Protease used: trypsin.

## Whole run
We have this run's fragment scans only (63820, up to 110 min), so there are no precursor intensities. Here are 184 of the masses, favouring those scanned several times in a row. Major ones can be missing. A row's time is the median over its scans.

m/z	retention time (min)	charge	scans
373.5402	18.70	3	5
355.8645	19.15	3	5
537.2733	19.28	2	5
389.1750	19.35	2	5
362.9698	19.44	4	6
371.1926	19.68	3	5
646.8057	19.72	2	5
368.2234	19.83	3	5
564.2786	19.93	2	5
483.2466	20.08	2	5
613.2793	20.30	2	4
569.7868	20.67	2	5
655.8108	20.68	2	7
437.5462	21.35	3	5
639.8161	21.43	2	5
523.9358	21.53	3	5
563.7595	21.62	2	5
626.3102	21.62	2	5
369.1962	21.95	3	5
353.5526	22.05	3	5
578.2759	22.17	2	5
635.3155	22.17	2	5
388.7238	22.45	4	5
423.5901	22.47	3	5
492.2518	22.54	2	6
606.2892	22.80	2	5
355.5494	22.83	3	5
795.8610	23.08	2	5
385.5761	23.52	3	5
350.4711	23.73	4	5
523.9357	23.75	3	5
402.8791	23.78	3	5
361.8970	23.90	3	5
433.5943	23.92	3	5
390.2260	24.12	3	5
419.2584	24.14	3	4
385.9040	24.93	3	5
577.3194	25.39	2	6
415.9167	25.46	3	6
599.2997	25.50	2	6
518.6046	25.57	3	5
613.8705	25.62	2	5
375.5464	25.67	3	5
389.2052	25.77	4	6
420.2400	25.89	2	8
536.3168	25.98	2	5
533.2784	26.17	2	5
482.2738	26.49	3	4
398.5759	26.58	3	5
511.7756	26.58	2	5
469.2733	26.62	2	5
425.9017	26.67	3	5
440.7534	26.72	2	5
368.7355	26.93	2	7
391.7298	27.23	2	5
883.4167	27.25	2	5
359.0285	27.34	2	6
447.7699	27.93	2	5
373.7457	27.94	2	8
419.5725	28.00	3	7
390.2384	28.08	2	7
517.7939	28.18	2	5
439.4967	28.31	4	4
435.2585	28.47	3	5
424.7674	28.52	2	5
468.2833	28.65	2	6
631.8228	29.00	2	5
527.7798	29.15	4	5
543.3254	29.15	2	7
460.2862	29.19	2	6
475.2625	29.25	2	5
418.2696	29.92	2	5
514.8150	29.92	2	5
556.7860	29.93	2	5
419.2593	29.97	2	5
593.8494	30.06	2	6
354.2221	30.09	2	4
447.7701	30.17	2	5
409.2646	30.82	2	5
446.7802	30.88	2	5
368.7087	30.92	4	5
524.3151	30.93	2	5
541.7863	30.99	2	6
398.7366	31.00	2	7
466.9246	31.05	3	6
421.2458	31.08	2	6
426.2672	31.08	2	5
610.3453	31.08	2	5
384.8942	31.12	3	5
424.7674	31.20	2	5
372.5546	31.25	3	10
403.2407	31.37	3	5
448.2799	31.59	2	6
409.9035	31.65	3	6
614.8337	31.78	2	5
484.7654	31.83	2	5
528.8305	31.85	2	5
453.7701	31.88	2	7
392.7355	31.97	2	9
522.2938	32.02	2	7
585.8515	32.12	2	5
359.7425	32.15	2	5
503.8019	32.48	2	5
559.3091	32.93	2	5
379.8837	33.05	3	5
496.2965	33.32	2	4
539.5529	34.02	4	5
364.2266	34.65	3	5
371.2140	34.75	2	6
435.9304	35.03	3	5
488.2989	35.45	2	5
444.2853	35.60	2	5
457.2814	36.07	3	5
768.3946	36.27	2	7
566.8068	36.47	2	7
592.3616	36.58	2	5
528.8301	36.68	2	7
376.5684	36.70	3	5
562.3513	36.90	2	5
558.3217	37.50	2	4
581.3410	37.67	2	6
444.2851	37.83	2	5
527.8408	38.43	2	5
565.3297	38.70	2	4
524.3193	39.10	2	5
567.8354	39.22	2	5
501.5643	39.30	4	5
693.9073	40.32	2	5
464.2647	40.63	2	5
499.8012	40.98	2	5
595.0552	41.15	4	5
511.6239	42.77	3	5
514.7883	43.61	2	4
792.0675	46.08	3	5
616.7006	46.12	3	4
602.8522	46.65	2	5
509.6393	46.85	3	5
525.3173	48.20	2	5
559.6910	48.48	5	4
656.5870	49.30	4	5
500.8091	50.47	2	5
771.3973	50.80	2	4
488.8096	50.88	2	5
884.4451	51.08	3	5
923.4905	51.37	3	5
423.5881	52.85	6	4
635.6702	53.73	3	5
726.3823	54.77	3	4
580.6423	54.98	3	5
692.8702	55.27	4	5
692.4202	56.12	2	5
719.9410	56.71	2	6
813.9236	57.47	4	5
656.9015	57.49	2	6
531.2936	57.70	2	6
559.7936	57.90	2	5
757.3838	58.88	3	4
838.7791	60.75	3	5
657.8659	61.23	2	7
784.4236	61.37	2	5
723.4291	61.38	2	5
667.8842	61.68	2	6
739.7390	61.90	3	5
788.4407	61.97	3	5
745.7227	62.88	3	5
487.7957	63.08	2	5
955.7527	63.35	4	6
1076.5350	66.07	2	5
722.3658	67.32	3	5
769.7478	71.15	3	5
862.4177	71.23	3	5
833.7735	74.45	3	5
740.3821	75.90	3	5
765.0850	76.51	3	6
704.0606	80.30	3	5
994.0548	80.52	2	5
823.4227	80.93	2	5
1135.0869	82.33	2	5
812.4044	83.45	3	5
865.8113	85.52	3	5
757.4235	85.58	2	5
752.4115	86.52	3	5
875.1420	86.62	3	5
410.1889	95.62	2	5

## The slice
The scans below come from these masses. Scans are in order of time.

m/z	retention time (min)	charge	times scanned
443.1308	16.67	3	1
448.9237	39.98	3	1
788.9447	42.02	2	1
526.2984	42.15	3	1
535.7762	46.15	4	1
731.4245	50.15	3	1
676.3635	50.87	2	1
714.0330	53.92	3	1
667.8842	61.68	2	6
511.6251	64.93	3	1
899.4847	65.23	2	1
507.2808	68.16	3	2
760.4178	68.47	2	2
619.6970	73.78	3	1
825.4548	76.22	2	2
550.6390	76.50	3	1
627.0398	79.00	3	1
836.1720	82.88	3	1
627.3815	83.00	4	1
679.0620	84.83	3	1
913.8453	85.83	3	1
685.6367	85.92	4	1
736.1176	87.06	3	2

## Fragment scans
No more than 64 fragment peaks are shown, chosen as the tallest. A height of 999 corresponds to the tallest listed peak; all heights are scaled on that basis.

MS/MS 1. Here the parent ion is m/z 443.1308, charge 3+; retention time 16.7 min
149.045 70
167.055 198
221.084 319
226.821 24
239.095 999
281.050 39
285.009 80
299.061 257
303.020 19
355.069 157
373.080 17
Match: no reliable match

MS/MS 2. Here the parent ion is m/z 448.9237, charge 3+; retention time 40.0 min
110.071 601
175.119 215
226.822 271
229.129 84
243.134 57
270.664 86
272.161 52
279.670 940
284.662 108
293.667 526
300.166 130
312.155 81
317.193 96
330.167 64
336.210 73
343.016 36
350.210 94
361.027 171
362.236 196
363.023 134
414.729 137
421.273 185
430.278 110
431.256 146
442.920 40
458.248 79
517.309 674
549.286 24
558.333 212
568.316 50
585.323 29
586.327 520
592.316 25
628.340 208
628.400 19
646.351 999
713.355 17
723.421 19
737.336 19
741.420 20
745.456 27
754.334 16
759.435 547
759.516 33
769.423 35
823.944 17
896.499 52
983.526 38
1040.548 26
Match: [+304.2071]-GSHLESLAAR (almost certain, 99%)
Annotated peaks:
y1	175.119
y3	317.193
y4	430.278
y5	517.309
y6	646.351
y7	759.435
y8	896.499
y9	983.526
b1	362.236
b3	586.327
b3(2+)	293.667
b4(2+)	350.210
b5(2+)	414.729
b6(2+)	458.248
y2-NH3	229.129
y3-NH3	300.166
y6-H2O	628.340
y7-H2O	741.420
b2-H2O	431.256
b3-H2O	568.316
b3-H2O(2+)	284.662
a2	421.273
a3	558.333
precursor-H2O(3+)	442.920
LE internal	243.134
SLA internal	272.161
LES-H2O internal	312.155
LES internal	330.167
immonium H	110.071

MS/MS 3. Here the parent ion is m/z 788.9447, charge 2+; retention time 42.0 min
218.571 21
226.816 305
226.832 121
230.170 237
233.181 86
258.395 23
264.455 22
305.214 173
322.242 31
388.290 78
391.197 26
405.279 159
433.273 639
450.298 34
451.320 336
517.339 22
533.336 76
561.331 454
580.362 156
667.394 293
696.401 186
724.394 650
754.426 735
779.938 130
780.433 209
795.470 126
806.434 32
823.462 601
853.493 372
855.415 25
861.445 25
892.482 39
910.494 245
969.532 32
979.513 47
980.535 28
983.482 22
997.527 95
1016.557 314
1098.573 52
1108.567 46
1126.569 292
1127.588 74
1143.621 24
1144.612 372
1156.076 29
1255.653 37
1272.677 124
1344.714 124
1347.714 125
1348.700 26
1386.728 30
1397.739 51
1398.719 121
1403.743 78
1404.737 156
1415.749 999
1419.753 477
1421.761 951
Match: [+304.2071]-QQYVSSEK[+304.2071] (almost certain, 99%)
Annotated peaks:
y1	451.320
y2	580.362
y3	667.394
y4	754.426
y5	853.493
y6	1016.557
y7	1144.612
b1	433.273
b2	561.331
b3	724.394
b4	823.462
b5	910.494
b6	997.527
b7	1126.569
y7-NH3	1127.588
b4-NH3	806.434
b5-H2O	892.482
b6-H2O	979.513
b7-H2O	1108.567
a1	405.279
a2	533.336
a3	696.401
a4	795.470
a6	969.532
a7	1098.573
precursor-H2O(2+)	779.938
precursor-NH3(2+)	780.433
QYV internal	391.197
tag ion	305.214

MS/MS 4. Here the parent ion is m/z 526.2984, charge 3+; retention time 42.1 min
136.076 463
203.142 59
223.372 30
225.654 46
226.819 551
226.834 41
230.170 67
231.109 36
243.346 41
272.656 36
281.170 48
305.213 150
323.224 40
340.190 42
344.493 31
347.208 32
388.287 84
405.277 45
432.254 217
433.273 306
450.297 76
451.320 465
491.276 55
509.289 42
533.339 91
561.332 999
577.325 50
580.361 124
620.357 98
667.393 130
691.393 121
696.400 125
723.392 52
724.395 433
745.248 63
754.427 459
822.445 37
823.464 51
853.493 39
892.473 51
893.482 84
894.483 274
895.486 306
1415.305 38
Same neutral mass as scan 3, in a different charge state and at about the same time. The peaks in common include scan 3's b2, b3, b4, y1, y2, y3, y4 and y5.
Match: [+304.2071]-QQYVSSEK[+304.2071] (almost certain, 99%)
Annotated peaks:
y1	451.320
y2	580.361
y3	667.393
y4	754.427
y5	853.493
b1	433.273
b2	561.332
b3	724.395
b4	823.464
a1	405.277
a2	533.339
a3	696.400
immonium Y	136.076
tag ion	305.213

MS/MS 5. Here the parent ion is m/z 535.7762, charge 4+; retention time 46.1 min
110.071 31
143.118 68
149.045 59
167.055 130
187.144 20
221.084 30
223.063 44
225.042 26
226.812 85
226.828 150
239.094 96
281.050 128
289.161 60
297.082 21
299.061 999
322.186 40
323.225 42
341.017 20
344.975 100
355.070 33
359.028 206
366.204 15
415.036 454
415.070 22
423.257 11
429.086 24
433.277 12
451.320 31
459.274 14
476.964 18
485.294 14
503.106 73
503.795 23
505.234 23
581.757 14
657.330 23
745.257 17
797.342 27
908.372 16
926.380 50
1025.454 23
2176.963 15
Match: [+304.2071]-GITISTTHVEYETDNR (highly likely, 90%)
Annotated peaks:
y2	289.161
y4	505.234
y6	797.342
y7	926.380
y8	1025.454
y9(2+)	581.757
y7-H2O	908.372
immonium H	110.071

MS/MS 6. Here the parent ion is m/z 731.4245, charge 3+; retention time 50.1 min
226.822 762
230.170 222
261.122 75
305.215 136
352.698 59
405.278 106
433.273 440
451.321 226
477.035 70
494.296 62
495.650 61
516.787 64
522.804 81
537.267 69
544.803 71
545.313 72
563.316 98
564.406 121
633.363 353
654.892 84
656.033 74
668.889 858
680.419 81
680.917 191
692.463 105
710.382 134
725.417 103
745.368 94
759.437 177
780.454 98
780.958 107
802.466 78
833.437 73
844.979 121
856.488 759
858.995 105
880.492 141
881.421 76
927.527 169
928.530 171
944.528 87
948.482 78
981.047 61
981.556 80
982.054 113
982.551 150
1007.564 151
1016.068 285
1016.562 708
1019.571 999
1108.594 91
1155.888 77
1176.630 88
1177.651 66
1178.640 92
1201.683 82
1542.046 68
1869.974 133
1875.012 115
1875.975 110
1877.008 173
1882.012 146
Match: [+304.2071]-QAEAEK[+304.2071]APPVSISTR (almost certain, 99%)
Annotated peaks:
y5	563.316
y7	759.437
y8	856.488
y9	927.527
y10(2+)	680.419
y12(2+)	780.454
y13(2+)	844.979
y14(2+)	880.492
b1	433.273
b5	833.437
b7(2+)	668.889
b11(2+)	858.995
a1	405.278
precursor-H2O(3+)	725.417
PPVSI internal	494.296
tag ion	305.215
y12(2+) M+1	780.958
y9 M+1	928.530

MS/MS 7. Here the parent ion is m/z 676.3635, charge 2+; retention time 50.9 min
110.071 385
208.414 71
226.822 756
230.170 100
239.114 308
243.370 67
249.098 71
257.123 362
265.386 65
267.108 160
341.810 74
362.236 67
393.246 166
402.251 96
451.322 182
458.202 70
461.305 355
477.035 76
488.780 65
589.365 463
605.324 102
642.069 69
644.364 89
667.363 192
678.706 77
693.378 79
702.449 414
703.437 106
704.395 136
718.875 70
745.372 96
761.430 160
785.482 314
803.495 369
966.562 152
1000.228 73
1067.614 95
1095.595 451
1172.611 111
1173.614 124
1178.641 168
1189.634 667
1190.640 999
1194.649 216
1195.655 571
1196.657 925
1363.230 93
Match: [+304.2071]-GVQLTYEHT (almost certain, 99%)
Annotated peaks:
y2	257.123
b1	362.236
b2	461.305
b3	589.365
b4	702.449
b5	803.495
b6	966.562
b7	1095.595
y2-H2O	239.114
b5-H2O	785.482
a7	1067.614
precursor-H2O(2+)	667.363
immonium H	110.071

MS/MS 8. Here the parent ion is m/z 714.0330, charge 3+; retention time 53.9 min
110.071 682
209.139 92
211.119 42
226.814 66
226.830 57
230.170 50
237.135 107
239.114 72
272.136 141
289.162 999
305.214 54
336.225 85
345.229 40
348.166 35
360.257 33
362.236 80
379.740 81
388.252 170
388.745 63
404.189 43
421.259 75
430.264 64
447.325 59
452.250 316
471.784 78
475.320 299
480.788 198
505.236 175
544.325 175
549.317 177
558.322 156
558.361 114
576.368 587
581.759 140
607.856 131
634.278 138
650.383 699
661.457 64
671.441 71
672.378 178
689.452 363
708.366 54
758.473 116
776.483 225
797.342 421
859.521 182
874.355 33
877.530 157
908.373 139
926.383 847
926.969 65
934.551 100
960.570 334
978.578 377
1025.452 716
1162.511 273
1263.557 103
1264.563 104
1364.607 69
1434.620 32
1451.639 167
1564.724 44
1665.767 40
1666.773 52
The same neutral mass as scan 5, in a different charge state, but 8 min later. Shared peaks include that scan's y2, y4, y6, y7, y8 and y9(2+).
Match: [+304.2071]-GITISTTHVEYETDNR (almost certain, 99%)
Annotated peaks:
y2	289.162
y3	404.189
y4	505.236
y5	634.278
y6	797.342
y7	926.383
y8	1025.452
y9	1162.511
y9(2+)	581.759
y10	1263.557
y11	1364.607
y12	1451.639
y13	1564.724
y14	1665.767
b1	362.236
b2	475.320
b3	576.368
b4	689.452
b5	776.483
b6	877.530
b7	978.578
b8(2+)	558.322
b9(2+)	607.856
b10(2+)	672.378
y2-NH3	272.136
y7-H2O	908.373
y12-NH3	1434.620
b3-H2O	558.361
b4-H2O	671.441
b5-H2O	758.473
b6-H2O	859.521
b7-H2O	960.570
b8-H2O(2+)	549.317
a2	447.325
a4	661.457
HV-CO internal	209.139
TH-CO internal	211.119
HV internal	237.135
TH internal	239.114
immonium H	110.071
tag ion	305.214
y10 M+1	1264.563
y14 M+1	1666.773

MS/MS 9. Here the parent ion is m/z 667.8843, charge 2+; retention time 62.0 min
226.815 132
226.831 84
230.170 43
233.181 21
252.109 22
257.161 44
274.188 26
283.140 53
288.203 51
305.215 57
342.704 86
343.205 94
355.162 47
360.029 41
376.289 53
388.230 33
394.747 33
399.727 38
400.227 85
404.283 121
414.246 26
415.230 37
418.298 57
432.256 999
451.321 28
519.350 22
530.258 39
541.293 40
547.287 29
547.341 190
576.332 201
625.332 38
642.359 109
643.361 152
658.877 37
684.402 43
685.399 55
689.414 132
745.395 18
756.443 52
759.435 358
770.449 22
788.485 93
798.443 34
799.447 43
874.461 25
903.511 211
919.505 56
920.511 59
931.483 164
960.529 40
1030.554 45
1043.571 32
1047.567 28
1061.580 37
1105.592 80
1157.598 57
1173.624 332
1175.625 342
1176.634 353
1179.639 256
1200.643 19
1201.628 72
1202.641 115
Match: [+304.2071]-VGDLVDGTVR (almost certain, 99%)
Annotated peaks:
y2	274.188
y4	432.256
y5	547.287
y7	759.435
y8	874.461
y9	931.483
b1	404.283
b3	576.332
b4	689.414
b5	788.485
b6	903.511
b7	960.529
b8	1061.580
y2-NH3	257.161
y4-H2O	414.246
y4-NH3	415.230
y5-NH3	530.258
b8-H2O	1043.571
a1	376.289
precursor-H2O(2+)	658.877
tag ion	305.215
Probably co-isolated: [+304.2071]-LEHNPGQYIPQELR, charge 3, m/z 666.70; its peaks: y2 288.203, b2 547.341, y5 642.359, b3 684.402, b4 798.443, y10 1200.643

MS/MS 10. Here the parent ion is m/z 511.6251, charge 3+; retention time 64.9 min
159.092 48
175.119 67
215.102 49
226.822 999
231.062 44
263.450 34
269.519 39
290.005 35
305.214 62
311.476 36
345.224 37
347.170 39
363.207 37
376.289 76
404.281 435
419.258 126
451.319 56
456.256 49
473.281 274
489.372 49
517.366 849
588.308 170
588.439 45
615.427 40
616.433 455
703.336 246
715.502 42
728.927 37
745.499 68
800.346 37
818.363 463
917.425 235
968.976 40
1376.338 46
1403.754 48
Match: [+304.2071]-VLVVDDDQGLR (almost certain, 99%)
Annotated peaks:
y1	175.119
y3	345.224
y4	473.281
y5	588.308
y6	703.336
y7	818.363
y8	917.425
b1	404.281
b2	517.366
b3	616.433
b4	715.502
y4-NH3	456.256
y7-H2O	800.346
a1	376.289
a2	489.372
a3	588.439
VD internal	215.102
DD internal	231.062
tag ion	305.214

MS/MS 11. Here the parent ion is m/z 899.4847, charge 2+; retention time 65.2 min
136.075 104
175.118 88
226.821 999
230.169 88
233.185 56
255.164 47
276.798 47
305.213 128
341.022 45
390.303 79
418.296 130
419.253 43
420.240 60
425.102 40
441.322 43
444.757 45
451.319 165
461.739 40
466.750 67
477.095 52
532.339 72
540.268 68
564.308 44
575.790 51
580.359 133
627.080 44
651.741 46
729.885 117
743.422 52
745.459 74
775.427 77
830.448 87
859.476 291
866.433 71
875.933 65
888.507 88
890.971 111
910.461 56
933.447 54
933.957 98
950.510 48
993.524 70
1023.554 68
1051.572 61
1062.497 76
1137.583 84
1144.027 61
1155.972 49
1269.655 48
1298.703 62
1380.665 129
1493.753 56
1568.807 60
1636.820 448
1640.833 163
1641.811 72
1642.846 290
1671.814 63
Match: [+304.2071]-INENLYASTALER (almost certain, 99%)
Annotated peaks:
y1	175.118
y8	910.461
y9	1023.554
y10	1137.583
y12	1380.665
b1	418.296
b2	532.339
b4	775.427
b5	888.507
b6	1051.572
a1	390.303
precursor-NH3(2+)	890.971
immonium Y	136.075
tag ion	305.213

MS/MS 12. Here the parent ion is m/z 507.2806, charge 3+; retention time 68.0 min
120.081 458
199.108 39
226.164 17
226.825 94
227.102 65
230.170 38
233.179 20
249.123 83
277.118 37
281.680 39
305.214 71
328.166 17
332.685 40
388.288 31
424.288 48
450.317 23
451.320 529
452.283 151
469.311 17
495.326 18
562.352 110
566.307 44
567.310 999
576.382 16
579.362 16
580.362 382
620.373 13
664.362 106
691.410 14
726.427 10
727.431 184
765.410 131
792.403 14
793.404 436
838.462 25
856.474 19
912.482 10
Match: [+304.2071]-FDPEFEK[+304.2071] (almost certain, 99%)
Annotated peaks:
y1	451.320
y1(2+)	226.164
y2	580.362
y3	727.431
y4	856.474
b1	452.283
b2	567.310
b3	664.362
b4	793.404
y2-H2O	562.352
y2-H2O(2+)	281.680
y4-H2O	838.462
a1	424.288
a4	765.410
PE-CO internal	199.108
PE internal	227.102
EF-CO internal	249.123
EF internal	277.118
immonium F	120.081
tag ion	305.214

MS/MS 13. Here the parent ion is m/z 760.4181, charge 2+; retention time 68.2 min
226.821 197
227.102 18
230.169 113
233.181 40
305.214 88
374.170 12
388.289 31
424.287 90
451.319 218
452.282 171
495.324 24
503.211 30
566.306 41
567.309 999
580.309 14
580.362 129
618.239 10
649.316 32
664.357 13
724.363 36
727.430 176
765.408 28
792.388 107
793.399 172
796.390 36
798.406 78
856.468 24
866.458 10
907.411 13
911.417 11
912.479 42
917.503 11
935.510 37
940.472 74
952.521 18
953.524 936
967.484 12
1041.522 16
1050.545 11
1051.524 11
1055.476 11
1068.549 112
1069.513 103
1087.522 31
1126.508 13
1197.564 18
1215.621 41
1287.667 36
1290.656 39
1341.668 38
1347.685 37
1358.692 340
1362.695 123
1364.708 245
Same neutral mass as scan 12, in a different charge state and at about the same time. Recurring here: scan 12's b1, b2, b3, b4, y1, y2, y3 and y4.
Match: [+304.2071]-FDPEFEK[+304.2071] (almost certain, 99%)
Annotated peaks:
y1	451.319
y2	580.362
y3	727.430
y4	856.468
y5	953.524
y6	1068.549
b1	452.282
b2	567.309
b3	664.357
b4	793.399
b5	940.472
b6	1069.513
y5-H2O	935.510
y6-H2O	1050.545
a1	424.287
a4	765.408
a5	912.479
a6	1041.522
PE internal	227.102
PEF internal	374.170
PEFE internal	503.211
tag ion	305.214

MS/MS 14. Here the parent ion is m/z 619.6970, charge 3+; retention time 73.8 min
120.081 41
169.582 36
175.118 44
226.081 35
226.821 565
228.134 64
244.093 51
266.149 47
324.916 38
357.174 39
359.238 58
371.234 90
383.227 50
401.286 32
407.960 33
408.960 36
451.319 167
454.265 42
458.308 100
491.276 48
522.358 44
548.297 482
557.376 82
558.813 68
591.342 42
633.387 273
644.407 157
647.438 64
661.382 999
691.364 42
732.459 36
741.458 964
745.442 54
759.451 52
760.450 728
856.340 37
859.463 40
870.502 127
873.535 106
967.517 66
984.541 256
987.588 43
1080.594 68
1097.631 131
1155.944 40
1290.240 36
Match: [+304.2071]-GQ[+0.9840]GIVLNEPSVVAIR (almost certain, 98%)
Annotated peaks:
y1	175.118
y3	359.238
y4	458.308
y5	557.376
y6	644.407
y7	741.458
y7(2+)	371.234
y8	870.502
y9	984.541
y10	1097.631
b2	491.276
b3	548.297
b4	661.382
b5	760.450
b6	873.535
y9-NH3	967.517
y10-NH3	1080.594
a4	633.387
a5	732.459
NE-H2O internal	226.081
LN internal	228.134
NE internal	244.093
LNE internal	357.174
PSVV internal	383.227
PSVVA internal	454.265

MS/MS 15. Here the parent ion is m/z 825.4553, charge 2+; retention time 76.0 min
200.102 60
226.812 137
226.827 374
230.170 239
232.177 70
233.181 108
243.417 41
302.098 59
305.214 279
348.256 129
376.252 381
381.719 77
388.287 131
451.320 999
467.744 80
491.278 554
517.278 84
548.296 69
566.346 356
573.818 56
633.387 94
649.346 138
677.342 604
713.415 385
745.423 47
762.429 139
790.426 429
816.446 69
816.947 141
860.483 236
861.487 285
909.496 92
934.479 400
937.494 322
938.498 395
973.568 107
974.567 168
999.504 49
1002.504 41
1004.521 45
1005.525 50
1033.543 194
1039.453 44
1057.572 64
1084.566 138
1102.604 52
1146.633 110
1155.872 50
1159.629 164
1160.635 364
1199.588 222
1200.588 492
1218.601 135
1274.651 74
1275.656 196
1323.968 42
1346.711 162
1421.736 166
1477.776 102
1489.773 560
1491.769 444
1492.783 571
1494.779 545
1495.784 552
Match: [+304.2071]-ADGELFFDK[+304.2071] (almost certain, 99%)
Annotated peaks:
y1	451.320
y2	566.346
y3	713.415
y4	860.483
y5	973.568
y6	1102.604
y7	1159.629
y8	1274.651
b1	376.252
b2	491.278
b3	548.296
b4	677.342
b5	790.426
b6	937.494
b7	1084.566
b8	1199.588
a1	348.256
a4	649.346
a5	762.429
a6	909.496
precursor-H2O(2+)	816.446
precursor-NH3(2+)	816.947
DGE internal	302.098
tag ion	305.214

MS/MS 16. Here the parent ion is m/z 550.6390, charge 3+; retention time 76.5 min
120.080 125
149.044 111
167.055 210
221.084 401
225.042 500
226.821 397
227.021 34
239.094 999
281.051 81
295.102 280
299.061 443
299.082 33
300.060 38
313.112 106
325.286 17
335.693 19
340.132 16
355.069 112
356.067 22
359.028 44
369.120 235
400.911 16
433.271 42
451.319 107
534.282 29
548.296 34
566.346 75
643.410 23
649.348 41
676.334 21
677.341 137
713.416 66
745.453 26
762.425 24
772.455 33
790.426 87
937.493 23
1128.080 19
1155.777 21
Same neutral mass as scan 15, in a different charge state. The peaks in common include that scan's b3, b4, b5, b6, y1, y2 and y3.
Match: [+304.2071]-ADGELFFDK[+304.2071] (highly likely, 90%)
Annotated peaks:
y1	451.319
y2	566.346
y3	713.416
b3	548.296
b4	677.341
b5	790.426
b6	937.493
a4	649.348
a5	762.425
immonium F	120.080

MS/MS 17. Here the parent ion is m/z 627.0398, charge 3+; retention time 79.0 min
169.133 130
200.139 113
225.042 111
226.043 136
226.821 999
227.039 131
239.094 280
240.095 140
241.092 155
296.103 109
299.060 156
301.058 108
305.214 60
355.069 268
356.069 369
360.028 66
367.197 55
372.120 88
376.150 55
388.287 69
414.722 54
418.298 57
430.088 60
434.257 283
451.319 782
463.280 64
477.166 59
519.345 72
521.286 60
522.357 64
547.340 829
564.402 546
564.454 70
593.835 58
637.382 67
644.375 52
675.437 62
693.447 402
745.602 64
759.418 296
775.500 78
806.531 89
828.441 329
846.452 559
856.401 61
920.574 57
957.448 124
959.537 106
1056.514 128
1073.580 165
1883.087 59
Match: [+304.2071]-EIPDSINIEIK[+304.2071] (almost certain, 99%)
Annotated peaks:
y1	451.319
y2	564.402
y3	693.447
y4	806.531
y5	920.574
b1	434.257
b2	547.340
b4	759.418
b5	846.452
b6	959.537
b7	1073.580
y3-H2O	675.437
b5-H2O	828.441
a2	519.345
tag ion	305.214

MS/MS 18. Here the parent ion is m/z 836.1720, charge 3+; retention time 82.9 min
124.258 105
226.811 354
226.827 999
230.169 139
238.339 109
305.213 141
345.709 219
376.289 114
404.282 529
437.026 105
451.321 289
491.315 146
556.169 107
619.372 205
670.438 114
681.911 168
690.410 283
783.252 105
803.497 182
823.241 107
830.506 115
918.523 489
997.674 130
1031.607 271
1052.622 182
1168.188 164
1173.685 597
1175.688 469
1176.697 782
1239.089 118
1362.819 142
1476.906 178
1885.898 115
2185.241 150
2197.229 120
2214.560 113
Match: [+304.2071]-VSQALDILTYTNK[+304.2071]K[+304.2071] (almost certain, 99%)
Annotated peaks:
y1	451.321
y3	997.674
y6	1362.819
y6(2+)	681.911
b1	404.282
b2	491.315
b3	619.372
b4	690.410
b5	803.497
b6	918.523
b7	1031.607
a1	376.289
precursor-NH3(3+)	830.506
tag ion	305.213

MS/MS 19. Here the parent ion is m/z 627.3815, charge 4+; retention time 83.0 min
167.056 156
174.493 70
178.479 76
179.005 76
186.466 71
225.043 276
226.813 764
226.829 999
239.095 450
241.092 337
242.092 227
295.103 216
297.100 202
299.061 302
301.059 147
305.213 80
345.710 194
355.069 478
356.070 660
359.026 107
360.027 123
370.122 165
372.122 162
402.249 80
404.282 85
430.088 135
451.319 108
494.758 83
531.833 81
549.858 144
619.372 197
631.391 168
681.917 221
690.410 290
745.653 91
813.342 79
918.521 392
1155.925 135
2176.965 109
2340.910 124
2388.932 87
The same neutral mass as scan 18, at another charge and at about the same time. Recurring here: scan 18's b1, b3, b4, b6, y1 and y6(2+).
Match: [+304.2071]-VSQALDILTYTNK[+304.2071]K[+304.2071] (almost certain, 99%)
Annotated peaks:
y1	451.319
y4(2+)	549.858
y5(2+)	631.391
y6(2+)	681.917
b1	404.282
b3	619.372
b4	690.410
b6	918.521
tag ion	305.213

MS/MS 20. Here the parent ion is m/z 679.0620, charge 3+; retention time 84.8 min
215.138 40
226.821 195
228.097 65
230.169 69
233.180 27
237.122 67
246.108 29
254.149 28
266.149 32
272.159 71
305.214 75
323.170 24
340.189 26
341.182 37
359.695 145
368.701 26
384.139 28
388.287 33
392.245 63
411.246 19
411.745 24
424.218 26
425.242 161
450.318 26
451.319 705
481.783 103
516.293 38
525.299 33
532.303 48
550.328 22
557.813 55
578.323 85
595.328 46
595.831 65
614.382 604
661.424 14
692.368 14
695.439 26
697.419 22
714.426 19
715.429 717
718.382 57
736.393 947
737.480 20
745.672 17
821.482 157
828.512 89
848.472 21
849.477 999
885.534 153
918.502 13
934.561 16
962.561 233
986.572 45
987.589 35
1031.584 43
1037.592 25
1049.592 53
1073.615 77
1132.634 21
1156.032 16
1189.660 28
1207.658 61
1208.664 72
Match: [+304.2071]-SWTGLISTGITYK[+304.2071] (almost certain, 99%)
Annotated peaks:
y1	451.319
y2	614.382
y3	715.429
y4	828.512
y5	885.534
y7	1073.615
b1	392.245
b2	578.323
b4	736.393
b5	849.477
b6	962.561
b7	1049.592
b9	1207.658
y3-H2O	697.419
b4-H2O	718.382
b7-H2O	1031.584
b8-H2O	1132.634
b9-H2O	1189.660
a2	550.328
a5	821.482
a6	934.561
IT internal	215.138
STG-H2O internal	228.097
STG internal	246.108
TGL-H2O internal	254.149
TGL internal	272.159
tag ion	305.214
b9 M+1	1208.664

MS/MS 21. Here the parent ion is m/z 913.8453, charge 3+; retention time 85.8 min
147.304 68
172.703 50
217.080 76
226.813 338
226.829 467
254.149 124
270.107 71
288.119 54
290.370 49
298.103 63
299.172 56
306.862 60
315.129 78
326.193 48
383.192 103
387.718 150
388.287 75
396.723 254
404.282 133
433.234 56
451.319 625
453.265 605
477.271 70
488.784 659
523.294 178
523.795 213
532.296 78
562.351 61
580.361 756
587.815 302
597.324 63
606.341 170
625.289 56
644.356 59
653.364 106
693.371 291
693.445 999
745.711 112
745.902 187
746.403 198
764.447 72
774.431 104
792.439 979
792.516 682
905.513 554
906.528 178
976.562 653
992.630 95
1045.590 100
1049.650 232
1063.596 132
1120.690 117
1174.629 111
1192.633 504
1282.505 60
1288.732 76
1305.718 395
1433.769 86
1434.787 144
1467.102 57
Match: [+304.2071]-VSDSVLASEIQGEAGSLVIEK[+304.2071] (almost certain, 99%)
Annotated peaks:
y1	451.319
y2	580.361
y3	693.445
y4	792.516
y6	992.630
y7	1049.650
y8	1120.690
b1	404.282
b3	606.341
b4	693.371
b5	792.439
b7	976.562
b8	1063.596
b9	1192.633
b10	1305.718
b11	1433.769
y2-H2O	562.351
y10-H2O	1288.732
b5-H2O	774.431
b8-H2O	1045.590
b9-H2O	1174.629
a5	764.447
SE internal	217.080
ASE-H2O internal	270.107
ASE internal	288.119
IQG internal	299.172
QGE internal	315.129

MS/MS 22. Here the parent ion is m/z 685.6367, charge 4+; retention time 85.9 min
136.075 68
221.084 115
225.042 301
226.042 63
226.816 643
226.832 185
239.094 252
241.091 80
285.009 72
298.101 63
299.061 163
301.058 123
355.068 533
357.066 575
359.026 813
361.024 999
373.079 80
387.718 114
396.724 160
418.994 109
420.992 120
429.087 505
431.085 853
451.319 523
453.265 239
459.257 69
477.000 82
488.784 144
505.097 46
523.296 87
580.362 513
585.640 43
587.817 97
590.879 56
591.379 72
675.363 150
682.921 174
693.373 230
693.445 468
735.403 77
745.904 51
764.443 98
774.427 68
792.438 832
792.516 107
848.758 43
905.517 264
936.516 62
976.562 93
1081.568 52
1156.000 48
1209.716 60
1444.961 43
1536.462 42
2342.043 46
Same neutral mass as scan 21, in a different charge state and at about the same time. Shared peaks include scan 21's b4, b5, b7, y1, y2, y3 and y4.
Match: [+304.2071]-VSDSVLASEIQGEAGSLVIEK[+304.2071] (highly likely, 90%)
Annotated peaks:
y1	451.319
y2	580.362
y3	693.445
y4	792.516
b4	693.373
b5	792.438
b6	905.517
b7	976.562
b4-H2O	675.363
b5-H2O	774.427
a5	764.443

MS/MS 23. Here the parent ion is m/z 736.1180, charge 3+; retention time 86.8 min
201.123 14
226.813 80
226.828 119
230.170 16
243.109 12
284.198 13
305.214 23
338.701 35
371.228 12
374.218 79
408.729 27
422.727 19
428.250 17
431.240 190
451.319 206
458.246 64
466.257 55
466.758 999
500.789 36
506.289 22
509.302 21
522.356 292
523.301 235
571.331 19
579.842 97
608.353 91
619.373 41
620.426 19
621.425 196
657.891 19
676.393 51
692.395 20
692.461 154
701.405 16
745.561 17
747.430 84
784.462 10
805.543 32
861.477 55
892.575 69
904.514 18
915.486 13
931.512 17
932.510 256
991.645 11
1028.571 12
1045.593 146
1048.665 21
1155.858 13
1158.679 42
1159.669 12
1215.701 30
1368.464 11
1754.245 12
Match: [+304.2071]-SNLGANAILGVSLAVAK[+304.2071] (almost certain, 99%)
Annotated peaks:
y1	451.319
y2	522.356
y3	621.425
y4	692.461
y5	805.543
y6	892.575
y7	991.645
y8	1048.665
b2	506.289
b3	619.373
b4	676.393
b5	747.430
b6	861.477
b7	932.510
b8	1045.593
b9	1158.679
b10	1215.701
b7-NH3	915.486
b8-NH3	1028.571
a7	904.514
SL internal	201.123
GAN internal	243.109
ILG internal	284.198
VSLA internal	371.228
tag ion	305.214

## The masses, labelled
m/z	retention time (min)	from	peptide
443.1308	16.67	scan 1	no label
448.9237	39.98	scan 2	[+304.2071]-GSHLESLAAR
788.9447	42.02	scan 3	[+304.2071]-QQYVSSEK[+304.2071]
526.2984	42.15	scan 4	[+304.2071]-QQYVSSEK[+304.2071]
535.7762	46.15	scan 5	[+304.2071]-GITISTTHVEYETDNR
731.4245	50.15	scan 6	[+304.2071]-QAEAEK[+304.2071]APPVSISTR
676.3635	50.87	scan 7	[+304.2071]-GVQLTYEHT
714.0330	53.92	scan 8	[+304.2071]-GITISTTHVEYETDNR
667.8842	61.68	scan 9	[+304.2071]-VGDLVDGTVR
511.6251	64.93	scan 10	[+304.2071]-VLVVDDDQGLR
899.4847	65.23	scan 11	[+304.2071]-INENLYASTALER
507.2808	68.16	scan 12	[+304.2071]-FDPEFEK[+304.2071]
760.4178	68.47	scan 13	[+304.2071]-FDPEFEK[+304.2071]
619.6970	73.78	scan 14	[+304.2071]-GQ[+0.9840]GIVLNEPSVVAIR
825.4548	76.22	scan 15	[+304.2071]-ADGELFFDK[+304.2071]
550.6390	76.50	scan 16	[+304.2071]-ADGELFFDK[+304.2071]
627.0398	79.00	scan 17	[+304.2071]-EIPDSINIEIK[+304.2071]
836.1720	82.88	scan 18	[+304.2071]-VSQALDILTYTNK[+304.2071]K[+304.2071]
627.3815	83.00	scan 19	[+304.2071]-VSQALDILTYTNK[+304.2071]K[+304.2071]
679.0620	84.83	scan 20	[+304.2071]-SWTGLISTGITYK[+304.2071]
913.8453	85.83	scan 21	[+304.2071]-VSDSVLASEIQGEAGSLVIEK[+304.2071]
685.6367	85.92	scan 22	[+304.2071]-VSDSVLASEIQGEAGSLVIEK[+304.2071]
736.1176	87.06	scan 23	[+304.2071]-SNLGANAILGVSLAVAK[+304.2071]